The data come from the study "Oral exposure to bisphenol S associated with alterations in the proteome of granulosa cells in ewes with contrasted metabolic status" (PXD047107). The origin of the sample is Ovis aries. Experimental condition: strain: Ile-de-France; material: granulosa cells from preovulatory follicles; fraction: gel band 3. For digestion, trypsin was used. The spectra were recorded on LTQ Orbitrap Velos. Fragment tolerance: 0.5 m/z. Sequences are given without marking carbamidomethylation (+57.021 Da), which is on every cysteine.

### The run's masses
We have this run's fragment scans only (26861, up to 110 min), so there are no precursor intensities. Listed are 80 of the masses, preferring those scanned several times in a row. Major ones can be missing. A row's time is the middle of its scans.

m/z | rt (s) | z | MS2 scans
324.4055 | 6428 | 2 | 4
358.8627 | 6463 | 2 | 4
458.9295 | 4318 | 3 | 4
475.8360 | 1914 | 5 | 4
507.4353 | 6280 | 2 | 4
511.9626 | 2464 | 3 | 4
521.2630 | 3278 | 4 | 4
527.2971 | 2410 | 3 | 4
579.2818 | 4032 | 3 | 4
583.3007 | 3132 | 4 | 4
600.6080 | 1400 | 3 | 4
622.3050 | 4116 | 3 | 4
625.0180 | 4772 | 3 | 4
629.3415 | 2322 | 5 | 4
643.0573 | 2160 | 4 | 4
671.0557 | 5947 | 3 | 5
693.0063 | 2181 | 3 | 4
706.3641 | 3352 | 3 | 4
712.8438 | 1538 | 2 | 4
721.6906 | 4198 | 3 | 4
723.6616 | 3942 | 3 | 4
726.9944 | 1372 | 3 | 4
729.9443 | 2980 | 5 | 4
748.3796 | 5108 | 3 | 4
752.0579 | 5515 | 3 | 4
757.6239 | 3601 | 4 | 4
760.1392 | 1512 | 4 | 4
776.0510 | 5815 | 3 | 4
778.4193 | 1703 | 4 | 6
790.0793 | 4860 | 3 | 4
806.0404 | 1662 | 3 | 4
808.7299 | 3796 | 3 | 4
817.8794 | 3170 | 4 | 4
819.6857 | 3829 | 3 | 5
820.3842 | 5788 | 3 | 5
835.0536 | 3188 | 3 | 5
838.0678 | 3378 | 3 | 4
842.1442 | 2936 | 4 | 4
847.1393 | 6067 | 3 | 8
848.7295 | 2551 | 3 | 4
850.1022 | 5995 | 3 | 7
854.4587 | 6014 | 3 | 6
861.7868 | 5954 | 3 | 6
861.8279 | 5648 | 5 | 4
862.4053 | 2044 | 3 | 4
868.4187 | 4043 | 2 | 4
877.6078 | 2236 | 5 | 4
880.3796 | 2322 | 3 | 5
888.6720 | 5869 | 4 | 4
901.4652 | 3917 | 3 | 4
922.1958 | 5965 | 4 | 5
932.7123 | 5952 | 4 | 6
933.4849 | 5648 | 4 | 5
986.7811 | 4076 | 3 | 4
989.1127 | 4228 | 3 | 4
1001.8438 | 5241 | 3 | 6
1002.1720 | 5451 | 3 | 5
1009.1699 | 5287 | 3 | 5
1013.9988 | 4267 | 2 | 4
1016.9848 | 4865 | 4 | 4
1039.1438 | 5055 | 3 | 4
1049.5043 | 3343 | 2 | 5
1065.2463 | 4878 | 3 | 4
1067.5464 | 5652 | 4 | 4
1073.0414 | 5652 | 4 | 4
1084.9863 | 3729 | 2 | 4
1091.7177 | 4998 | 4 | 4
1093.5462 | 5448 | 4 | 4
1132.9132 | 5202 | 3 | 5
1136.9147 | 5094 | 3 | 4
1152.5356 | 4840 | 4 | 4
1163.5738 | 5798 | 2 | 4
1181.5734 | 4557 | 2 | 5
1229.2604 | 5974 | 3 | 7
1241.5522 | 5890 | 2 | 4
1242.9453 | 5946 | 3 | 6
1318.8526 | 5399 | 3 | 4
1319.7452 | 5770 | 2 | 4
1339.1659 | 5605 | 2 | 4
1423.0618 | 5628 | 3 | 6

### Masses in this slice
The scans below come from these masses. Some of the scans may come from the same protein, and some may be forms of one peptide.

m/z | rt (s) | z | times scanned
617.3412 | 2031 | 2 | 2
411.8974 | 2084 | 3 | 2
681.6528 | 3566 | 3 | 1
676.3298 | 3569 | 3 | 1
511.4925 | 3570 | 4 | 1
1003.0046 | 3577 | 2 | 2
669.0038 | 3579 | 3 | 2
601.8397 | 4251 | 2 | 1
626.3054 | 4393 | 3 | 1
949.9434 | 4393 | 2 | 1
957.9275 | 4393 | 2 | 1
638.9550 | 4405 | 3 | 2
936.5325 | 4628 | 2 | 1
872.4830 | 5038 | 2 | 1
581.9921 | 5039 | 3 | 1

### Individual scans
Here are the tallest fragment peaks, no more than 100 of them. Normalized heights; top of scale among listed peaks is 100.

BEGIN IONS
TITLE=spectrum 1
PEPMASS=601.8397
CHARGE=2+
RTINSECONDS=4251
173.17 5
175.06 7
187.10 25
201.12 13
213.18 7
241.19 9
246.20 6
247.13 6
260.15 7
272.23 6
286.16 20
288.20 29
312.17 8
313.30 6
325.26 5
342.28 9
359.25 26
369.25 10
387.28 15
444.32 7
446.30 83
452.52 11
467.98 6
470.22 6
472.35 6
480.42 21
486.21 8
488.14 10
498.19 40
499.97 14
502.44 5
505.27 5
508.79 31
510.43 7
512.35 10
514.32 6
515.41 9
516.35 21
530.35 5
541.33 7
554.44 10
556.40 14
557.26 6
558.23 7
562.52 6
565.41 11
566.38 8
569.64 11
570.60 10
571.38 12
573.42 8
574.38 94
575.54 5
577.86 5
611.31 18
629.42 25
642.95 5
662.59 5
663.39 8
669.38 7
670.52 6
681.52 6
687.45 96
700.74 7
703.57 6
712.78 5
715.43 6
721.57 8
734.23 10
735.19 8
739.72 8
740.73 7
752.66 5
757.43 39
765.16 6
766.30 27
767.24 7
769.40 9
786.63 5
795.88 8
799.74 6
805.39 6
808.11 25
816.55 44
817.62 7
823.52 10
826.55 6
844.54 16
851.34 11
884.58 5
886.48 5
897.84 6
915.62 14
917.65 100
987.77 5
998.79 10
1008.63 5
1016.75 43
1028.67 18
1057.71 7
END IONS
Peak identities:
* 288.20 = y2
* 359.25 = y3
* 446.30 = y4
* 574.38 = y5
* 687.45 = y6
* 816.55 = y7
* 917.65 = y8
* 1016.75 = y9
* 508.79 = y9^2
* 187.10 = b2
* 286.16 = b3
* 387.28 = b4
* 516.35 = b5
* 629.42 = b6
* 757.43 = b7
* 844.54 = b8
* 915.62 = b9
* 1028.67 = b10
* 342.28 = y3-17
* 556.40 = y5-18
* 669.38 = y6-18
* 369.25 = b4-18
* 611.31 = b6-18
* 826.55 = b8-18
* 575.54 = y5+i
* 817.62 = y7+i
Possible peptides:
1. SVVTELQSALR [0.99]
Protein: Uncharacterized protein (LOC114117619, A0AC11D390)

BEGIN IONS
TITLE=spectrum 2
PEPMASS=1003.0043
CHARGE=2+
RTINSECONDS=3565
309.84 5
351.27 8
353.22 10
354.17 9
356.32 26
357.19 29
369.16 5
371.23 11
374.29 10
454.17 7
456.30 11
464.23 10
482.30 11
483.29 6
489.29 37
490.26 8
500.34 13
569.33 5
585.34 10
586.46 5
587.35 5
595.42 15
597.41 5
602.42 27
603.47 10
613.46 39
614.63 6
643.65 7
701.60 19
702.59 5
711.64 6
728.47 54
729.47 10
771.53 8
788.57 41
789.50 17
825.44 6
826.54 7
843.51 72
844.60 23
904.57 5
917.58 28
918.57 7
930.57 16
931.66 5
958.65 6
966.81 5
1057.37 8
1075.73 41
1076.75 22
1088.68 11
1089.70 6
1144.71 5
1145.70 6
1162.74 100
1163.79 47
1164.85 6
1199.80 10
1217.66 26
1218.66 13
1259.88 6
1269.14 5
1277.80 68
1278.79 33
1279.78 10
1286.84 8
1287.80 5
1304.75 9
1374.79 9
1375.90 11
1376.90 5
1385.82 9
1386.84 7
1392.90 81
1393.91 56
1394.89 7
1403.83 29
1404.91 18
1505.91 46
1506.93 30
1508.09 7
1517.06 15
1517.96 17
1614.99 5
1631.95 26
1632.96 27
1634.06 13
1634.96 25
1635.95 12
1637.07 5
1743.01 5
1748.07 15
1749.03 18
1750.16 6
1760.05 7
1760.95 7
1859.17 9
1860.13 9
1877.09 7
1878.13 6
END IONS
Peak identities:
* 374.29 = y3
* 489.29 = y4
* 602.42 = y5
* 701.60 = y6
* 788.57 = y7
* 917.58 = y8
* 1075.73 = y10
* 1162.74 = y11
* 1277.80 = y12
* 1392.90 = y13
* 1505.91 = y14
* 1634.96 = y15
* 1748.07 = y16
* 1877.09 = y17
* 371.23 = b3
* 500.34 = b4
* 613.46 = b5
* 728.47 = b6
* 843.51 = b7
* 930.57 = b8
* 1088.68 = b10
* 1217.66 = b11
* 1304.75 = b12
* 1403.83 = b13
* 1631.95 = b15
* 1760.05 = b16
* 356.32 = y3-18
* 771.53 = y7-17
* 1144.71 = y11-18
* 1145.70 = y11-17
* 1259.88 = y12-18
* 1374.79 = y13-18
* 353.22 = b3-18
* 482.30 = b4-18
* 595.42 = b5-18
* 825.44 = b7-18
* 826.54 = b7-17
* 1286.84 = b12-18
* 1385.82 = b13-18
* 1614.99 = b15-17
* 1743.01 = b16-17
* 490.26 = y4+i
* 603.47 = y5+i
* 614.63 = b5+i
* 702.59 = y6+i
* 729.47 = b6+i
* 789.50 = y7+i
* 844.60 = b7+i
* 918.57 = y8+i
* 931.66 = b8+i
* 1076.75 = y10+i
* 1089.70 = b10+i
* 1163.79 = y11+i
* 1218.66 = b11+i
* 1278.79 = y12+i
* 1393.91 = y13+i
* 1404.91 = b13+i
* 1506.93 = y14+i
* 1632.96 = b15+i
* 1635.95 = y15+i
* 1749.03 = y16+i
* 1760.95 = b16+i
* 1878.13 = y17+i
Possible peptides:
1. KELEIDDSASESVLDQVK [0.99]
Protein: Uncharacterized protein (LOC114117619, A0AC11D390)

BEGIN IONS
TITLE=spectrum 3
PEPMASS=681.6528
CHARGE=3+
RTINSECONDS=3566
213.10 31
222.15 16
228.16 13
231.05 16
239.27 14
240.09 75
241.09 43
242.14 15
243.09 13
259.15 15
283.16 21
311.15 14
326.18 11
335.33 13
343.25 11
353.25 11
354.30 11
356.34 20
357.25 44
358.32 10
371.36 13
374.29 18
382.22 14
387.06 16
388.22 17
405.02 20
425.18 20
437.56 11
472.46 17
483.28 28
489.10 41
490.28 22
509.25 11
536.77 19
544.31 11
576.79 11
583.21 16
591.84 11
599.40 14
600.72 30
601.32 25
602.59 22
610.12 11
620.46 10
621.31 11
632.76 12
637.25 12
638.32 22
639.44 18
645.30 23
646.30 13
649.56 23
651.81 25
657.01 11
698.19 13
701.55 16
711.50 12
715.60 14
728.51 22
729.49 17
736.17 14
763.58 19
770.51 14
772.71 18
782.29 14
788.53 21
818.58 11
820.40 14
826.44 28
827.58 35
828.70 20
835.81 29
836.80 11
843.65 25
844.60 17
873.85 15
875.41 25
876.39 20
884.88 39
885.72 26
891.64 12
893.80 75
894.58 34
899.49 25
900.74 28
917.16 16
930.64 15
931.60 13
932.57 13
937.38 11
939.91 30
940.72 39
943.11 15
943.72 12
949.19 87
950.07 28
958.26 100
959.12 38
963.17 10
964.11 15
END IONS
Against scan 2, the neutral mass is about 37.94 Da heavier. Shared peaks include that scan's b3, b6, y3, y4, y6 and y7.
Peak identities:
* 374.29 = y3
* 489.10 = y4
* 701.55 = y6
* 788.53 = y7
* 893.80 = y16^2
* 958.26 = y17^2
* 371.36 = b3
* 728.51 = b6
* 899.49 = b16^2
* 949.19 = b17^2
* 240.09 = b2-18
* 939.91 = b17-18^2
* 343.25 = a3
Possible peptides:
1. KELEIDDSASESVLDQVK with a calcium ion in place of two protons (+37.947 Da) (unlocalised) [0.90]
Protein: Uncharacterized protein (LOC114117619, A0AC11D390)

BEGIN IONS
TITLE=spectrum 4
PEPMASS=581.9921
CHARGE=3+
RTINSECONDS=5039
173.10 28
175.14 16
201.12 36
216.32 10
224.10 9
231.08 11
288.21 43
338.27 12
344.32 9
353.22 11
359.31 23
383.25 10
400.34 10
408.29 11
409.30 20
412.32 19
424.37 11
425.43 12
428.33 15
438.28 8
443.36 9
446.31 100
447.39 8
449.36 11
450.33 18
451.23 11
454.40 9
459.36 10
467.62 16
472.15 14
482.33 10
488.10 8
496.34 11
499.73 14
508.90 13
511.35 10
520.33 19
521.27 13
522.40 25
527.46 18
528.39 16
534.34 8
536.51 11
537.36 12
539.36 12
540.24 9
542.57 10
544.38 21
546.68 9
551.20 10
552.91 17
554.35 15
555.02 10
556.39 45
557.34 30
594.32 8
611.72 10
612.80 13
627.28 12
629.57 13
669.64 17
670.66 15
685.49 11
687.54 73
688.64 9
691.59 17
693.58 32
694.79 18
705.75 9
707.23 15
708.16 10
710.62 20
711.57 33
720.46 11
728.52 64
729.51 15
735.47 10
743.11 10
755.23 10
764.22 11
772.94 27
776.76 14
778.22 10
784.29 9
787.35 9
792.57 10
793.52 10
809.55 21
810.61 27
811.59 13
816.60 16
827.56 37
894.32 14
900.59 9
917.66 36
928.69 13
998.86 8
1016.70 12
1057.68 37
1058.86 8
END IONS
Compared with scan 1, this peptide measures about 541.29 Da heavier. The peaks in common include scan 1's y2, y3, y4, y6, y7, y8, y9 and y9^2. Moved by the same mass: that scan's b2 to 728.52 (b7 here), b3 to 827.56 (b8 here), b4 to 928.69 (b9 here), b5 to 1057.68 (b10 here).
Peak identities:
* 175.14 = y1
* 288.21 = y2
* 359.31 = y3
* 446.31 = y4
* 687.54 = y6
* 816.60 = y7
* 917.66 = y8
* 459.36 = y8^2
* 1016.70 = y9
* 508.90 = y9^2
* 201.12 = b2
* 428.33 = b4
* 728.52 = b7
* 827.56 = b8
* 928.69 = b9
* 1057.68 = b10
* 693.58 = b13^2
* 556.39 = y5-18
* 809.55 = b8-18
* 447.39 = y4+i
* 688.64 = y6+i
* 729.51 = b7+i
* 1058.86 = b10+i
Possible peptides:
1. SLLNNSVVTELQSALR [0.99]
Protein: Uncharacterized protein (LOC114117619, A0AC11D390)

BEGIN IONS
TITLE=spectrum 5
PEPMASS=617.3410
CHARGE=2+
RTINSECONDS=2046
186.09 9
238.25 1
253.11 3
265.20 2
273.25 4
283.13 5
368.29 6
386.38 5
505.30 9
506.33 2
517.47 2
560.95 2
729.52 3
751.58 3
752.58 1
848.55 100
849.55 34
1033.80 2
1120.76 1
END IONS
Peak identities:
* 505.30 = y4
* 751.58 = y6
* 848.55 = y7
* 1120.76 = y10
* 560.95 = y10^2
* 386.38 = b4
* 729.52 = b7
* 368.29 = b4-18
* 506.33 = y4+i
* 752.58 = y6+i
* 849.55 = y7+i
Possible peptides:
1. LSGKPFVGCLR [0.99]
Protein: Uncharacterized protein (LOC114117619, A0AC11D390)

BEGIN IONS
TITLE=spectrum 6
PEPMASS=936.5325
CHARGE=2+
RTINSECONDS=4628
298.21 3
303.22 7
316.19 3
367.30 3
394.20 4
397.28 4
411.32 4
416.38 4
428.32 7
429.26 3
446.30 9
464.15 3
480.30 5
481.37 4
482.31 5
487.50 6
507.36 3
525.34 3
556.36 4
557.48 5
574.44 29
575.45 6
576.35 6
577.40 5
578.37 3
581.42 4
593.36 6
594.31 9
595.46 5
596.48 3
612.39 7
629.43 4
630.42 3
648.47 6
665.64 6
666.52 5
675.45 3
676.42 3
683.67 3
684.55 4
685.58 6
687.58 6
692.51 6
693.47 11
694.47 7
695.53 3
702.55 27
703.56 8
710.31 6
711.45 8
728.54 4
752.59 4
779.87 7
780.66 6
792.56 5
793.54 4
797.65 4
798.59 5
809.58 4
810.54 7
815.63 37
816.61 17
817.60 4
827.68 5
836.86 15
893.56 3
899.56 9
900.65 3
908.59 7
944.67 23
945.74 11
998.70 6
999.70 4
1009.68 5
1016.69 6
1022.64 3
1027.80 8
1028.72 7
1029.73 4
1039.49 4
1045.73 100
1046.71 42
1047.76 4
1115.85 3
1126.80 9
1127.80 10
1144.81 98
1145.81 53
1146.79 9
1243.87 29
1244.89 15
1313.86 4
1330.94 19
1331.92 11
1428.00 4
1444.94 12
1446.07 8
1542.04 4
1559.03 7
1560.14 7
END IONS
Compared with scan 4, this peptide measures about 128.10 Da heavier. Recurring here: scan 4's b4 and b7. Moved by the same mass: scan 4's y2 to 416.38 (y3 here), y3 to 487.50 (y4 here), y4 to 574.44 (y5 here), y6 to 815.63 (y7 here), y7 to 944.67 (y8 here).
Peak identities:
* 416.38 = y3
* 487.50 = y4
* 574.44 = y5
* 702.55 = y6
* 815.63 = y7
* 944.67 = y8
* 1045.73 = y9
* 1144.81 = y10
* 1243.87 = y11
* 1330.94 = y12
* 1444.94 = y13
* 1559.03 = y14
* 836.86 = y15^2
* 428.32 = b4
* 629.43 = b6
* 728.54 = b7
* 557.48 = y5-17
* 684.55 = y6-18
* 685.58 = y6-17
* 797.65 = y7-18
* 798.59 = y7-17
* 1027.80 = y9-18
* 1126.80 = y10-18
* 1127.80 = y10-17
* 1313.86 = y12-17
* 411.32 = b4-17
* 525.34 = b5-17
* 612.39 = b6-17
* 711.45 = b7-17
* 809.58 = b8-18
* 810.54 = b8-17
* 575.45 = y5+i
* 703.56 = y6+i
* 816.61 = y7+i
* 945.74 = y8+i
* 1046.71 = y9+i
* 1145.81 = y10+i
* 1244.89 = y11+i
* 1331.92 = y12+i
* 1446.07 = y13+i
* 1560.14 = y14+i
Possible peptides:
1. SLLNNSVVTELQSALRK [0.99]
Protein: Uncharacterized protein (LOC114117619, A0AC11D390)

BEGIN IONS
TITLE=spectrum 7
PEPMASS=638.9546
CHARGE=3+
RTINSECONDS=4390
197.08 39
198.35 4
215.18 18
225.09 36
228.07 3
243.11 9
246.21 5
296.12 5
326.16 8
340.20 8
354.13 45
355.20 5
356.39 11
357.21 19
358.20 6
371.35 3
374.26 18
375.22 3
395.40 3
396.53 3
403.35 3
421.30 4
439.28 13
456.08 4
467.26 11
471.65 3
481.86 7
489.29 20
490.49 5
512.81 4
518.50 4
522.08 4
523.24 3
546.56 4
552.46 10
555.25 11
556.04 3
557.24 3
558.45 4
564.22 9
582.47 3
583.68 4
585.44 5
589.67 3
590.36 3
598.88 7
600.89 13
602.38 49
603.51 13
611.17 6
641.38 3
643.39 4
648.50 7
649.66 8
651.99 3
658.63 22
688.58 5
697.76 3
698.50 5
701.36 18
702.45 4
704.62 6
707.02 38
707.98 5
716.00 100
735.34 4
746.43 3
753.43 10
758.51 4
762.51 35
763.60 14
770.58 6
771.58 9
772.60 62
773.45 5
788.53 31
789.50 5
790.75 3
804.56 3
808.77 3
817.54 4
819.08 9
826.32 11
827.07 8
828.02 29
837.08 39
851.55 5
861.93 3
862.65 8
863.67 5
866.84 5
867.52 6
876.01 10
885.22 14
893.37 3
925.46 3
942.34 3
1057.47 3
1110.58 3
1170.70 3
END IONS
Compared with scan 3, the neutral mass is about 128.09 Da lighter. Shared peaks include scan 3's y3, y4, y6 and y7. Moved by the same mass: scan 3's b3 to 243.11 (b2 here).
Peak identities:
* 246.21 = y2
* 374.26 = y3
* 489.29 = y4
* 602.38 = y5
* 701.36 = y6
* 788.53 = y7
* 600.89 = y11^2
* 658.63 = y12^2
* 716.00 = y13^2
* 772.60 = y14^2
* 837.08 = y15^2
* 243.11 = b2
* 564.22 = b10^2
* 771.58 = b14^2
* 357.21 = y3-17
* 707.02 = y13-18^2
* 828.02 = y15-18^2
* 225.09 = b2-18
* 354.13 = b3-18
* 467.26 = b4-18
* 555.25 = b10-18^2
* 762.51 = b14-18^2
* 826.32 = b15-18^2
* 876.01 = b16-18^2
* 215.18 = a2
* 355.20 = b3-18+i
* 358.20 = y3-17+i
* 375.22 = y3+i
* 603.51 = y5+i
* 702.45 = y6+i
* 789.50 = y7+i
Possible peptides:
1. ELEIDDSASESVLDQVK, carrying a calcium ion in place of two protons (+37.947 Da) at an undetermined site [0.90]
Protein: Uncharacterized protein (LOC114117619, A0AC11D390)

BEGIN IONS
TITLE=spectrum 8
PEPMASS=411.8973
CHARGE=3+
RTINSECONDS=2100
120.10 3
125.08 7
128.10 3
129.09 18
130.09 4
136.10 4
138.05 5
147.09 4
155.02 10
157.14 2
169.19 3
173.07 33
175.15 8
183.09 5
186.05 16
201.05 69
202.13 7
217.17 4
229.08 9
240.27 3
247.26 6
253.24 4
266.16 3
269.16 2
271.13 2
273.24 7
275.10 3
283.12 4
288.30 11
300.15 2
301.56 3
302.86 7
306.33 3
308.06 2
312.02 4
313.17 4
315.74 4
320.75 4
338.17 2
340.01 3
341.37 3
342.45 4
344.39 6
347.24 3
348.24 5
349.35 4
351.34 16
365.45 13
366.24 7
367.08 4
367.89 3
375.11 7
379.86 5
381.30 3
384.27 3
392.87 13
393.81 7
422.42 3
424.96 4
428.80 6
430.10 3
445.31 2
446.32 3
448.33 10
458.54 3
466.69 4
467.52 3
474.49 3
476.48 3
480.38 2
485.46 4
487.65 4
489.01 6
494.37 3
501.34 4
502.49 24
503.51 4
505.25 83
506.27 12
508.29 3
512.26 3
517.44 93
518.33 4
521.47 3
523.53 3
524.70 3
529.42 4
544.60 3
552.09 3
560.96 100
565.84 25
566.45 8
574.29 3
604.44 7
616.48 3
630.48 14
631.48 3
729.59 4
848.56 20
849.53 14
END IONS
The same neutral mass as scan 5, in a different charge state. Shared peaks include that scan's b7, y4, y7 and y10^2.
Peak identities:
* 175.15 = y1
* 288.30 = y2
* 448.33 = y3
* 505.25 = y4
* 604.44 = y5
* 848.56 = y7
* 517.44 = y9^2
* 560.96 = y10^2
* 201.05 = b2
* 630.48 = b6
* 729.59 = b7
* 365.45 = b7^2
* 173.07 = a2
* 120.10 = imm. F
* 506.27 = y4+i
* 631.48 = b6+i
* 849.53 = y7+i
Possible peptides:
1. LSGKPFVGCLR [0.99]
Protein: Uncharacterized protein (LOC114117619, A0AC11D390)

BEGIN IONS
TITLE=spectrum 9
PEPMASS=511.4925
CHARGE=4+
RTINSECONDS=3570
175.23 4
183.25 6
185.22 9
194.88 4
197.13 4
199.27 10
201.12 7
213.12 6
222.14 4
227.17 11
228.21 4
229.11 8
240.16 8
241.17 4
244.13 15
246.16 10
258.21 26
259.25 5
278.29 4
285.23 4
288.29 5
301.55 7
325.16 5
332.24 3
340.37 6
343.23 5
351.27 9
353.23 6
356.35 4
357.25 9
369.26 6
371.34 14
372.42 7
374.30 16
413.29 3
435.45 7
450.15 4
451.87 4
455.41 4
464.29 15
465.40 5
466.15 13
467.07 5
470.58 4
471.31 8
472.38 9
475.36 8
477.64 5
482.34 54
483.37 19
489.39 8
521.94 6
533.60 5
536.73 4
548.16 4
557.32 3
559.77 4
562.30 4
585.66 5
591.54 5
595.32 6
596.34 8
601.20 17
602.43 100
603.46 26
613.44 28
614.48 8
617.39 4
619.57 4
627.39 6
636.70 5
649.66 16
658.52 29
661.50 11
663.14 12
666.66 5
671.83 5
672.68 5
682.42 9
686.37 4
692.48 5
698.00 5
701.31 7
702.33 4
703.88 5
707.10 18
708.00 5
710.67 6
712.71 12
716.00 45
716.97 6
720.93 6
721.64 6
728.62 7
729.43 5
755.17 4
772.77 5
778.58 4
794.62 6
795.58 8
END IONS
Against scan 2, the neutral mass is about 37.95 Da heavier. Shared peaks include scan 2's b3, b5, y3, y4 and y5.
Peak identities:
* 246.16 = y2
* 374.30 = y3
* 489.39 = y4
* 602.43 = y5
* 351.27 = y6^2
* 601.20 = y11^2
* 658.52 = y12^2
* 716.00 = y13^2
* 258.21 = b2
* 371.34 = b3
* 613.44 = b5
* 357.25 = y3-17
* 482.34 = b4-18
* 472.38 = a4 or y4-17
* 483.37 = b4-18+i
* 603.46 = y5+i
* 614.48 = b5+i
Possible peptides:
1. KELEIDDSASESVLDQVK plus a potassium ion in place of a proton (+37.956 Da), site not determined [0.90]
Protein: Uncharacterized protein (LOC114117619, A0AC11D390)

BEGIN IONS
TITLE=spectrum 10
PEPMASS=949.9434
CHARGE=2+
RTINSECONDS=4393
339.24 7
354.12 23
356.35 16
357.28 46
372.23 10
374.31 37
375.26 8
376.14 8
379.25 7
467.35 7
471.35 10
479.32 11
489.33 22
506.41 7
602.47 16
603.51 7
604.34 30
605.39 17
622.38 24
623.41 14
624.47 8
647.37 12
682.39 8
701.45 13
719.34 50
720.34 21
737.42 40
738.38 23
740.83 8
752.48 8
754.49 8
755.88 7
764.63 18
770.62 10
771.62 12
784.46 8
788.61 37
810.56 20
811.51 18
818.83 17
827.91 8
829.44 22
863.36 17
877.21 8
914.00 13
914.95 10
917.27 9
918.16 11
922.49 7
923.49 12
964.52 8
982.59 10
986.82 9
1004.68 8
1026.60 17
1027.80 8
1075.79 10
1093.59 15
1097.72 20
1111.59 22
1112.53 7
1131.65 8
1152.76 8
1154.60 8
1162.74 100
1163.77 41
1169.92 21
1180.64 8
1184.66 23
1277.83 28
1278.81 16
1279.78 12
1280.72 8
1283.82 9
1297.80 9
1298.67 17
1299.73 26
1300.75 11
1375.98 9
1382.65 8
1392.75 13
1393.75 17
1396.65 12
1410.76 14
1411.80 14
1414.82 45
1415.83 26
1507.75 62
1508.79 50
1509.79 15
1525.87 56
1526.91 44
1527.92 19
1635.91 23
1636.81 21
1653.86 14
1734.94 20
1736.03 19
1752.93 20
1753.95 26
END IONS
Compared with scan 7, the neutral mass is about 15.97 Da lighter. Shared peaks include scan 7's y3, y4, y5, y6 and y7. Moved by the same mass, divided by the ion's charge: that scan's y14^2 to 764.63.
Peak identities:
* 374.31 = y3
* 489.33 = y4
* 602.47 = y5
* 701.45 = y6
* 788.61 = y7
* 1004.68 = y9
* 1075.79 = y10
* 1162.74 = y11
* 1277.83 = y12
* 1414.82 = y13
* 764.63 = y14^2
* 372.23 = b3
* 622.38 = b5
* 737.42 = b6
* 982.59 = b9
* 1111.59 = b10
* 1297.80 = b12
* 1410.76 = b13
* 1525.87 = b14
* 1653.86 = b15
* 1752.93 = b16
* 356.35 = y3-18
* 471.35 = y4-18
* 770.62 = y7-18
* 467.35 = b4-18
* 604.34 = b5-18
* 719.34 = b6-18
* 964.52 = b9-18
* 1093.59 = b10-18
* 1180.64 = b11-18
* 1392.75 = b13-18
* 1507.75 = b14-18
* 1635.91 = b15-18
* 1734.94 = b16-18
* 375.26 = y3+i
* 603.51 = y5+i
* 720.34 = b6-18+i
* 738.38 = b6+i
* 1112.53 = b10+i
* 1163.77 = y11+i
* 1278.81 = y12+i
* 1411.80 = b13+i
* 1415.83 = y13+i
* 1508.79 = b14-18+i
* 1526.91 = b14+i
* 1736.03 = b16-18+i
* 1753.95 = b16+i
Possible peptides:
1. ELEIDDSASESVLDQVK, carrying a sodium ion in place of a proton (+21.982 Da) at an undetermined site [0.90]
Protein: Uncharacterized protein (LOC114117619, A0AC11D390)

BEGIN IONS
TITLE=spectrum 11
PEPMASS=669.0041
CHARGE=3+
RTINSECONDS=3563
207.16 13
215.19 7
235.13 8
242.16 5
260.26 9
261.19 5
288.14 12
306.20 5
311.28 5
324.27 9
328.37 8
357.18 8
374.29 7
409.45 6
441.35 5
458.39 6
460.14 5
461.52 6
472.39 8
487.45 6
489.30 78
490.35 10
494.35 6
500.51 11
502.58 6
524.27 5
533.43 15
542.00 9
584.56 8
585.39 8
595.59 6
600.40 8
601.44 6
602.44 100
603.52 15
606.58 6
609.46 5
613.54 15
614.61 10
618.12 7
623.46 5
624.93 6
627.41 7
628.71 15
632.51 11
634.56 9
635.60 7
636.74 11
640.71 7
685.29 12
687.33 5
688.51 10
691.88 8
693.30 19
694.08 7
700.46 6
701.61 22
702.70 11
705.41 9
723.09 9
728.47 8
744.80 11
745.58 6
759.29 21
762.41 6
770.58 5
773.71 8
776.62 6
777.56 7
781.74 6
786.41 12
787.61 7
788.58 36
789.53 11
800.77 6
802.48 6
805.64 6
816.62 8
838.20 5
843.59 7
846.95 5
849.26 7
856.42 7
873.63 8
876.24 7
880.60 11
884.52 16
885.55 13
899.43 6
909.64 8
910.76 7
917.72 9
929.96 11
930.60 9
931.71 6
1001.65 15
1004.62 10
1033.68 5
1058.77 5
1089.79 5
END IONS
Same neutral mass as scan 2, in a different charge state and at about the same time. Shared peaks include scan 2's b7, b8, y3, y4, y5, y6, y7 and y8.
Peak identities:
* 374.29 = y3
* 489.30 = y4
* 602.44 = y5
* 701.61 = y6
* 788.58 = y7
* 917.72 = y8
* 1004.62 = y9
* 500.51 = b4
* 613.54 = b5
* 728.47 = b6
* 843.59 = b7
* 930.60 = b8
* 1001.65 = b9
* 609.46 = b11^2
* 759.29 = b14^2
* 816.62 = b15^2
* 880.60 = b16^2
* 770.58 = y7-18
* 472.39 = y4-17 or a4
* 929.96 = b17^2 or y17-18^2
* 490.35 = y4+i
* 603.52 = y5+i
* 789.53 = y7+i
* 931.71 = b8+i
Possible peptides:
1. KELEIDDSASESVLDQVK [0.99]
Protein: Uncharacterized protein (LOC114117619, A0AC11D390)

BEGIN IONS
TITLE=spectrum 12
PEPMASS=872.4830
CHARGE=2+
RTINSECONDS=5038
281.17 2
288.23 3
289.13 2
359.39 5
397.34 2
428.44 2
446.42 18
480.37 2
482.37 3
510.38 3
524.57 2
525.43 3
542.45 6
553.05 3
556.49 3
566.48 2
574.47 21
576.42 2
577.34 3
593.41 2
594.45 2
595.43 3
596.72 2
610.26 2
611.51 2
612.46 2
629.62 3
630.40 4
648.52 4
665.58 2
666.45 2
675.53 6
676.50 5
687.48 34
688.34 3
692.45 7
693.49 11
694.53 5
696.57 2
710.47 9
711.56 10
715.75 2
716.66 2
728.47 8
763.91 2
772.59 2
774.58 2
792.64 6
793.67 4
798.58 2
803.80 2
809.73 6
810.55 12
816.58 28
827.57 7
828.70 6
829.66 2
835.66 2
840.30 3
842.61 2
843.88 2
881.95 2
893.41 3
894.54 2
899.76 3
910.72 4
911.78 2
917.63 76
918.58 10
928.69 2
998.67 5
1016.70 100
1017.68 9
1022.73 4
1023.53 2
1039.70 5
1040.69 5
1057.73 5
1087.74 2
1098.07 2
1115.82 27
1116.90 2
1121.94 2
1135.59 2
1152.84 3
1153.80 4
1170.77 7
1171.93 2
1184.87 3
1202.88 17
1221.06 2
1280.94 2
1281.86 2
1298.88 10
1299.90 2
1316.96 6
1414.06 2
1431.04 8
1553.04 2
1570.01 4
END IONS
Same neutral mass as scan 4, at another charge and at about the same time. The peaks in common include that scan's b10, y2, y3, y4, y6, y7, y8 and y9.
Peak identities:
* 288.23 = y2
* 359.39 = y3
* 446.42 = y4
* 574.47 = y5
* 687.48 = y6
* 816.58 = y7
* 917.63 = y8
* 1016.70 = y9
* 1115.82 = y10
* 1202.88 = y11
* 1316.96 = y12
* 1431.04 = y13
* 542.45 = b5
* 728.47 = b7
* 827.57 = b8
* 928.69 = b9
* 1057.73 = b10
* 1170.77 = b11
* 1570.01 = b15
* 556.49 = y5-18
* 798.58 = y7-18
* 998.67 = y9-18
* 1184.87 = y11-18
* 525.43 = b5-17
* 612.46 = b6-17
* 710.47 = b7-18
* 711.56 = b7-17
* 809.73 = b8-18
* 810.55 = b8-17
* 910.72 = b9-18
* 1039.70 = b10-18
* 1040.69 = b10-17
* 1152.84 = b11-18
* 1153.80 = b11-17
* 1280.94 = b12-18
* 1281.86 = b12-17
* 1298.88 = b12 or y12-18
* 688.34 = y6+i
* 911.78 = b9-18+i
* 918.58 = y8+i
* 1017.68 = y9+i
* 1116.90 = y10+i
* 1171.93 = b11+i
Possible peptides:
1. SLLNNSVVTELQSALR [0.99]
Protein: Uncharacterized protein (LOC114117619, A0AC11D390)

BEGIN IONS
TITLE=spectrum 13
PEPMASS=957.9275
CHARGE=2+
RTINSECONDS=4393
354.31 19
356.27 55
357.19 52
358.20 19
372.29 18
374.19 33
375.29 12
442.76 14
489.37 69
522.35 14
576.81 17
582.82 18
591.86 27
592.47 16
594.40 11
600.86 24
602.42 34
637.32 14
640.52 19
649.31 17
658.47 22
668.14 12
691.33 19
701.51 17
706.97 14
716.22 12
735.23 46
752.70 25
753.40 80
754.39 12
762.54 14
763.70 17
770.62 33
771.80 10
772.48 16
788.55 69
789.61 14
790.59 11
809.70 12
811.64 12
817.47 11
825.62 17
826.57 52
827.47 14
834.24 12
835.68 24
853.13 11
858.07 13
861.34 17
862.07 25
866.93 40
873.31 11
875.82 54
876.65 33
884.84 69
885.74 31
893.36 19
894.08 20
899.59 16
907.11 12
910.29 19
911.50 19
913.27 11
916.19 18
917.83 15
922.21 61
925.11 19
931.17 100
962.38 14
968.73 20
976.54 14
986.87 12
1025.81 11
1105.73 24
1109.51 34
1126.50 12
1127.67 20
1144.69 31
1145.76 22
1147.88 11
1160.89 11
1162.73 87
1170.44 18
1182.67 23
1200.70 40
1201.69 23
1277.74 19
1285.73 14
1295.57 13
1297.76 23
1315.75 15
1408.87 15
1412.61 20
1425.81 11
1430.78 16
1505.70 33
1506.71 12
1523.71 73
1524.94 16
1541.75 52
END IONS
Same neutral mass as scan 7, in a different charge state and at about the same time. A modification may sit on another residue here, which would move the fragments between the two sites. The peaks in common include that scan's y3, y4, y5, y6, y7 and y14^2.
Peak identities:
* 374.19 = y3
* 489.37 = y4
* 602.42 = y5
* 701.51 = y6
* 788.55 = y7
* 1162.73 = y11
* 1277.74 = y12
* 1430.78 = y13
* 772.48 = y14^2
* 372.29 = b3
* 753.40 = b6
* 911.50 = b8
* 1541.75 = b14
* 356.27 = y3-18
* 899.59 = y8-18
* 354.31 = b3-18
* 893.36 = b8-18
* 1109.51 = b10-18
* 1295.57 = b12-18
* 1523.71 = b14-18
* 375.29 = y3+i
* 754.39 = b6+i
* 789.61 = y7+i
Possible peptides:
1. ELEIDDSASESVLDQVK + a calcium ion in place of two protons (+37.947 Da) (site open) [0.90]
Protein: Uncharacterized protein (LOC114117619, A0AC11D390)

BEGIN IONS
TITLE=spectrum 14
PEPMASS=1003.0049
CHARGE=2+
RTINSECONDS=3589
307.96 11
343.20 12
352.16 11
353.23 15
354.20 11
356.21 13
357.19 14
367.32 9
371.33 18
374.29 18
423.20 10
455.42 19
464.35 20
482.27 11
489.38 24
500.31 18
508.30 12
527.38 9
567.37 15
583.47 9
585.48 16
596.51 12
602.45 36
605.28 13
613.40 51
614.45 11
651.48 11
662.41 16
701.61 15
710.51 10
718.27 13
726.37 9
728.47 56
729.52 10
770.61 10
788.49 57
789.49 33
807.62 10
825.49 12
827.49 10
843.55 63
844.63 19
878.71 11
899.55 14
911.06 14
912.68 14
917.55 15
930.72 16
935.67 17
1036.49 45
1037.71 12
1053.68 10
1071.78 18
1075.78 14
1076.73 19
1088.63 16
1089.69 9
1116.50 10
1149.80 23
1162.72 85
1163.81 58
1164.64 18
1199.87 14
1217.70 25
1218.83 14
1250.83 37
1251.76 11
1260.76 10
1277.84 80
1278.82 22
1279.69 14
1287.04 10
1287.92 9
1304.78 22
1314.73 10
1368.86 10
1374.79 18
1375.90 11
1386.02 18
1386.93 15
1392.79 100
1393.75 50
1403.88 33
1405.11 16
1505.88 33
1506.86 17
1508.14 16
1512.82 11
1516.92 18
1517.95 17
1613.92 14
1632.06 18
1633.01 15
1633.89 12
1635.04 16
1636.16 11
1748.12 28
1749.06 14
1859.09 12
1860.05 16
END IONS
The same precursor as scan 2 and at about the same time. Shared peaks include that scan's y8, y10, y11, y12, y13, y14, y15 and y16.
Peak identities:
* 374.29 = y3
* 489.38 = y4
* 602.45 = y5
* 701.61 = y6
* 788.49 = y7
* 917.55 = y8
* 1075.78 = y10
* 1162.72 = y11
* 1277.84 = y12
* 1392.79 = y13
* 1505.88 = y14
* 1635.04 = y15
* 1748.12 = y16
* 371.33 = b3
* 500.31 = b4
* 613.40 = b5
* 728.47 = b6
* 843.55 = b7
* 1088.63 = b10
* 1217.70 = b11
* 1304.78 = b12
* 1403.88 = b13
* 1516.92 = b14
* 1859.09 = b17
* 770.61 = y7-18
* 1260.76 = y12-17
* 1374.79 = y13-18
* 1860.05 = y17-17
* 596.51 = b5-17
* 710.51 = b6-18
* 825.49 = b7-18
* 1613.92 = b15-18
* 585.48 = a5 or y5-17
* 614.45 = b5+i
* 729.52 = b6+i
* 789.49 = y7+i
* 844.63 = b7+i
* 1089.69 = b10+i
* 1163.81 = y11+i
* 1218.83 = b11+i
* 1278.82 = y12+i
* 1375.90 = y13-18+i
* 1393.75 = y13+i
* 1506.86 = y14+i
* 1517.95 = b14+i
* 1636.16 = y15+i
* 1749.06 = y16+i
Possible peptides:
1. KELEIDDSASESVLDQVK [0.99]
Protein: Uncharacterized protein (LOC114117619, A0AC11D390)

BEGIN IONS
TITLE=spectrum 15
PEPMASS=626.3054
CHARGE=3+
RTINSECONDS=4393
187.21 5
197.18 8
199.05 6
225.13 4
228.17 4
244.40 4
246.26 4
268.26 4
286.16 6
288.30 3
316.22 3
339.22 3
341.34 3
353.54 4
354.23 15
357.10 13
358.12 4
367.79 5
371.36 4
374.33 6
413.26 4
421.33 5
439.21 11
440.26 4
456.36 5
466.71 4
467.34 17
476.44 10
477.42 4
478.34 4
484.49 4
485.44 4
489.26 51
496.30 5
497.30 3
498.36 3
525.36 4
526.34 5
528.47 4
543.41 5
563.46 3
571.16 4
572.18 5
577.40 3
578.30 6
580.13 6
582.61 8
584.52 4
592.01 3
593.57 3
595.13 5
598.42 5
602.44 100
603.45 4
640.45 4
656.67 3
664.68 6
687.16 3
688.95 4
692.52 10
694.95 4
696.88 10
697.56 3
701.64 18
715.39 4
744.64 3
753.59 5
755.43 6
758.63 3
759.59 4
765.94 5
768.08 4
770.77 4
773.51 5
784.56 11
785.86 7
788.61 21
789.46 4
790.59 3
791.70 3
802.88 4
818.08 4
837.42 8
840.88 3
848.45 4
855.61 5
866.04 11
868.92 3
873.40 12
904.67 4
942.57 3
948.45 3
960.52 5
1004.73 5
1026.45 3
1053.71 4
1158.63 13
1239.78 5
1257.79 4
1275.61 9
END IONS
Against scan 10, this peptide measures about 21.98 Da lighter. Shared peaks include that scan's y3, y4, y5, y6, y7 and y9. Moved by the same mass: that scan's b6 to 715.39, b9 to 960.52, b12 to 1275.61.
Peak identities:
* 246.26 = y2
* 374.33 = y3
* 489.26 = y4
* 602.44 = y5
* 701.64 = y6
* 788.61 = y7
* 1004.73 = y9
* 696.88 = y13^2
* 715.39 = b6
* 873.40 = b8
* 960.52 = b9
* 1275.61 = b12
* 354.23 = b3-18
* 467.34 = b4-18
* 784.56 = b7-18
* 1158.63 = b11-18
* 603.45 = y5+i
* 789.46 = y7+i
Possible peptides:
1. ELEIDDSASESVLDQVK [0.99]
Protein: Uncharacterized protein (LOC114117619, A0AC11D390)

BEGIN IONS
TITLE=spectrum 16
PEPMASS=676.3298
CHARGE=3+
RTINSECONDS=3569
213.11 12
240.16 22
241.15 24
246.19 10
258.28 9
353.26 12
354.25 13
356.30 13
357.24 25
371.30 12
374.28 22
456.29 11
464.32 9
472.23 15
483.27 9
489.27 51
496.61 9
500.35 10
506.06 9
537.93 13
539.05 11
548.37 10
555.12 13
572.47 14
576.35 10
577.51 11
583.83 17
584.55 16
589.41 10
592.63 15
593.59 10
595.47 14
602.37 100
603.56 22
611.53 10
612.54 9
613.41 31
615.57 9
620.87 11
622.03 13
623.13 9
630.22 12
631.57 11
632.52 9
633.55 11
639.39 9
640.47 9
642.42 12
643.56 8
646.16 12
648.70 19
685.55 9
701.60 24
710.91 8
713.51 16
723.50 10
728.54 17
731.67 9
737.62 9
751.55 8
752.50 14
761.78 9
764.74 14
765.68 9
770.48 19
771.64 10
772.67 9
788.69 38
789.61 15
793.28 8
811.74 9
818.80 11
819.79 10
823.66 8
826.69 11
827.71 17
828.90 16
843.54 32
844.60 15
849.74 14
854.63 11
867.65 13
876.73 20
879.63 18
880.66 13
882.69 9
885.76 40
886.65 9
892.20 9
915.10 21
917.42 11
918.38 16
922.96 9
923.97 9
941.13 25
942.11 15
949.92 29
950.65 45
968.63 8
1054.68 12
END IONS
Peak identities: -
Possible peptides: not identified

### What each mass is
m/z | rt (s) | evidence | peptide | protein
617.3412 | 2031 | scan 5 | LSGKPFVGCLR | Uncharacterized protein (A0AC11D390)
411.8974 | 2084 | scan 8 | LSGKPFVGCLR | Uncharacterized protein (A0AC11D390)
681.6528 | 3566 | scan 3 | KELEIDDSASESVLDQVK with a calcium ion in place of two protons (+37.947 Da); the site is not settled | Uncharacterized protein (A0AC11D390)
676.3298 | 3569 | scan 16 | unlabelled | -
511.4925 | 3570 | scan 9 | KELEIDDSASESVLDQVK, carrying a potassium ion in place of a proton (+37.956 Da) at an undetermined site | Uncharacterized protein (A0AC11D390)
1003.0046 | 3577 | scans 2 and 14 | KELEIDDSASESVLDQVK | Uncharacterized protein (A0AC11D390)
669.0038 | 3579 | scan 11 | KELEIDDSASESVLDQVK | Uncharacterized protein (A0AC11D390)
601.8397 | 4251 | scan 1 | SVVTELQSALR | Uncharacterized protein (A0AC11D390)
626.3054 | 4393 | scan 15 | ELEIDDSASESVLDQVK | Uncharacterized protein (A0AC11D390)
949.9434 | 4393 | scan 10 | ELEIDDSASESVLDQVK, carrying a sodium ion in place of a proton (+21.982 Da) at an undetermined site | Uncharacterized protein (A0AC11D390)
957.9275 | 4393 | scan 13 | ELEIDDSASESVLDQVK with a calcium ion in place of two protons (+37.947 Da); the site is not settled | Uncharacterized protein (A0AC11D390)
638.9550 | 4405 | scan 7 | ELEIDDSASESVLDQVK and a calcium ion in place of two protons (+37.947 Da), position not fixed by the fragments | Uncharacterized protein (A0AC11D390)
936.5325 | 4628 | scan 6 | SLLNNSVVTELQSALRK | Uncharacterized protein (A0AC11D390)
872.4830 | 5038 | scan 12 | SLLNNSVVTELQSALR | Uncharacterized protein (A0AC11D390)
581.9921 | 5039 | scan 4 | SLLNNSVVTELQSALR | Uncharacterized protein (A0AC11D390)

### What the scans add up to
- Scans 1, 2, 3, 4, 5, 6, 7, 8, 9, 10, 11, 12, 13, 14 and 15: 6 peptides of Uncharacterized protein (LOC114117619, A0AC11D390). These scans cover residues 89-122 and 159-169 of its 328 residues.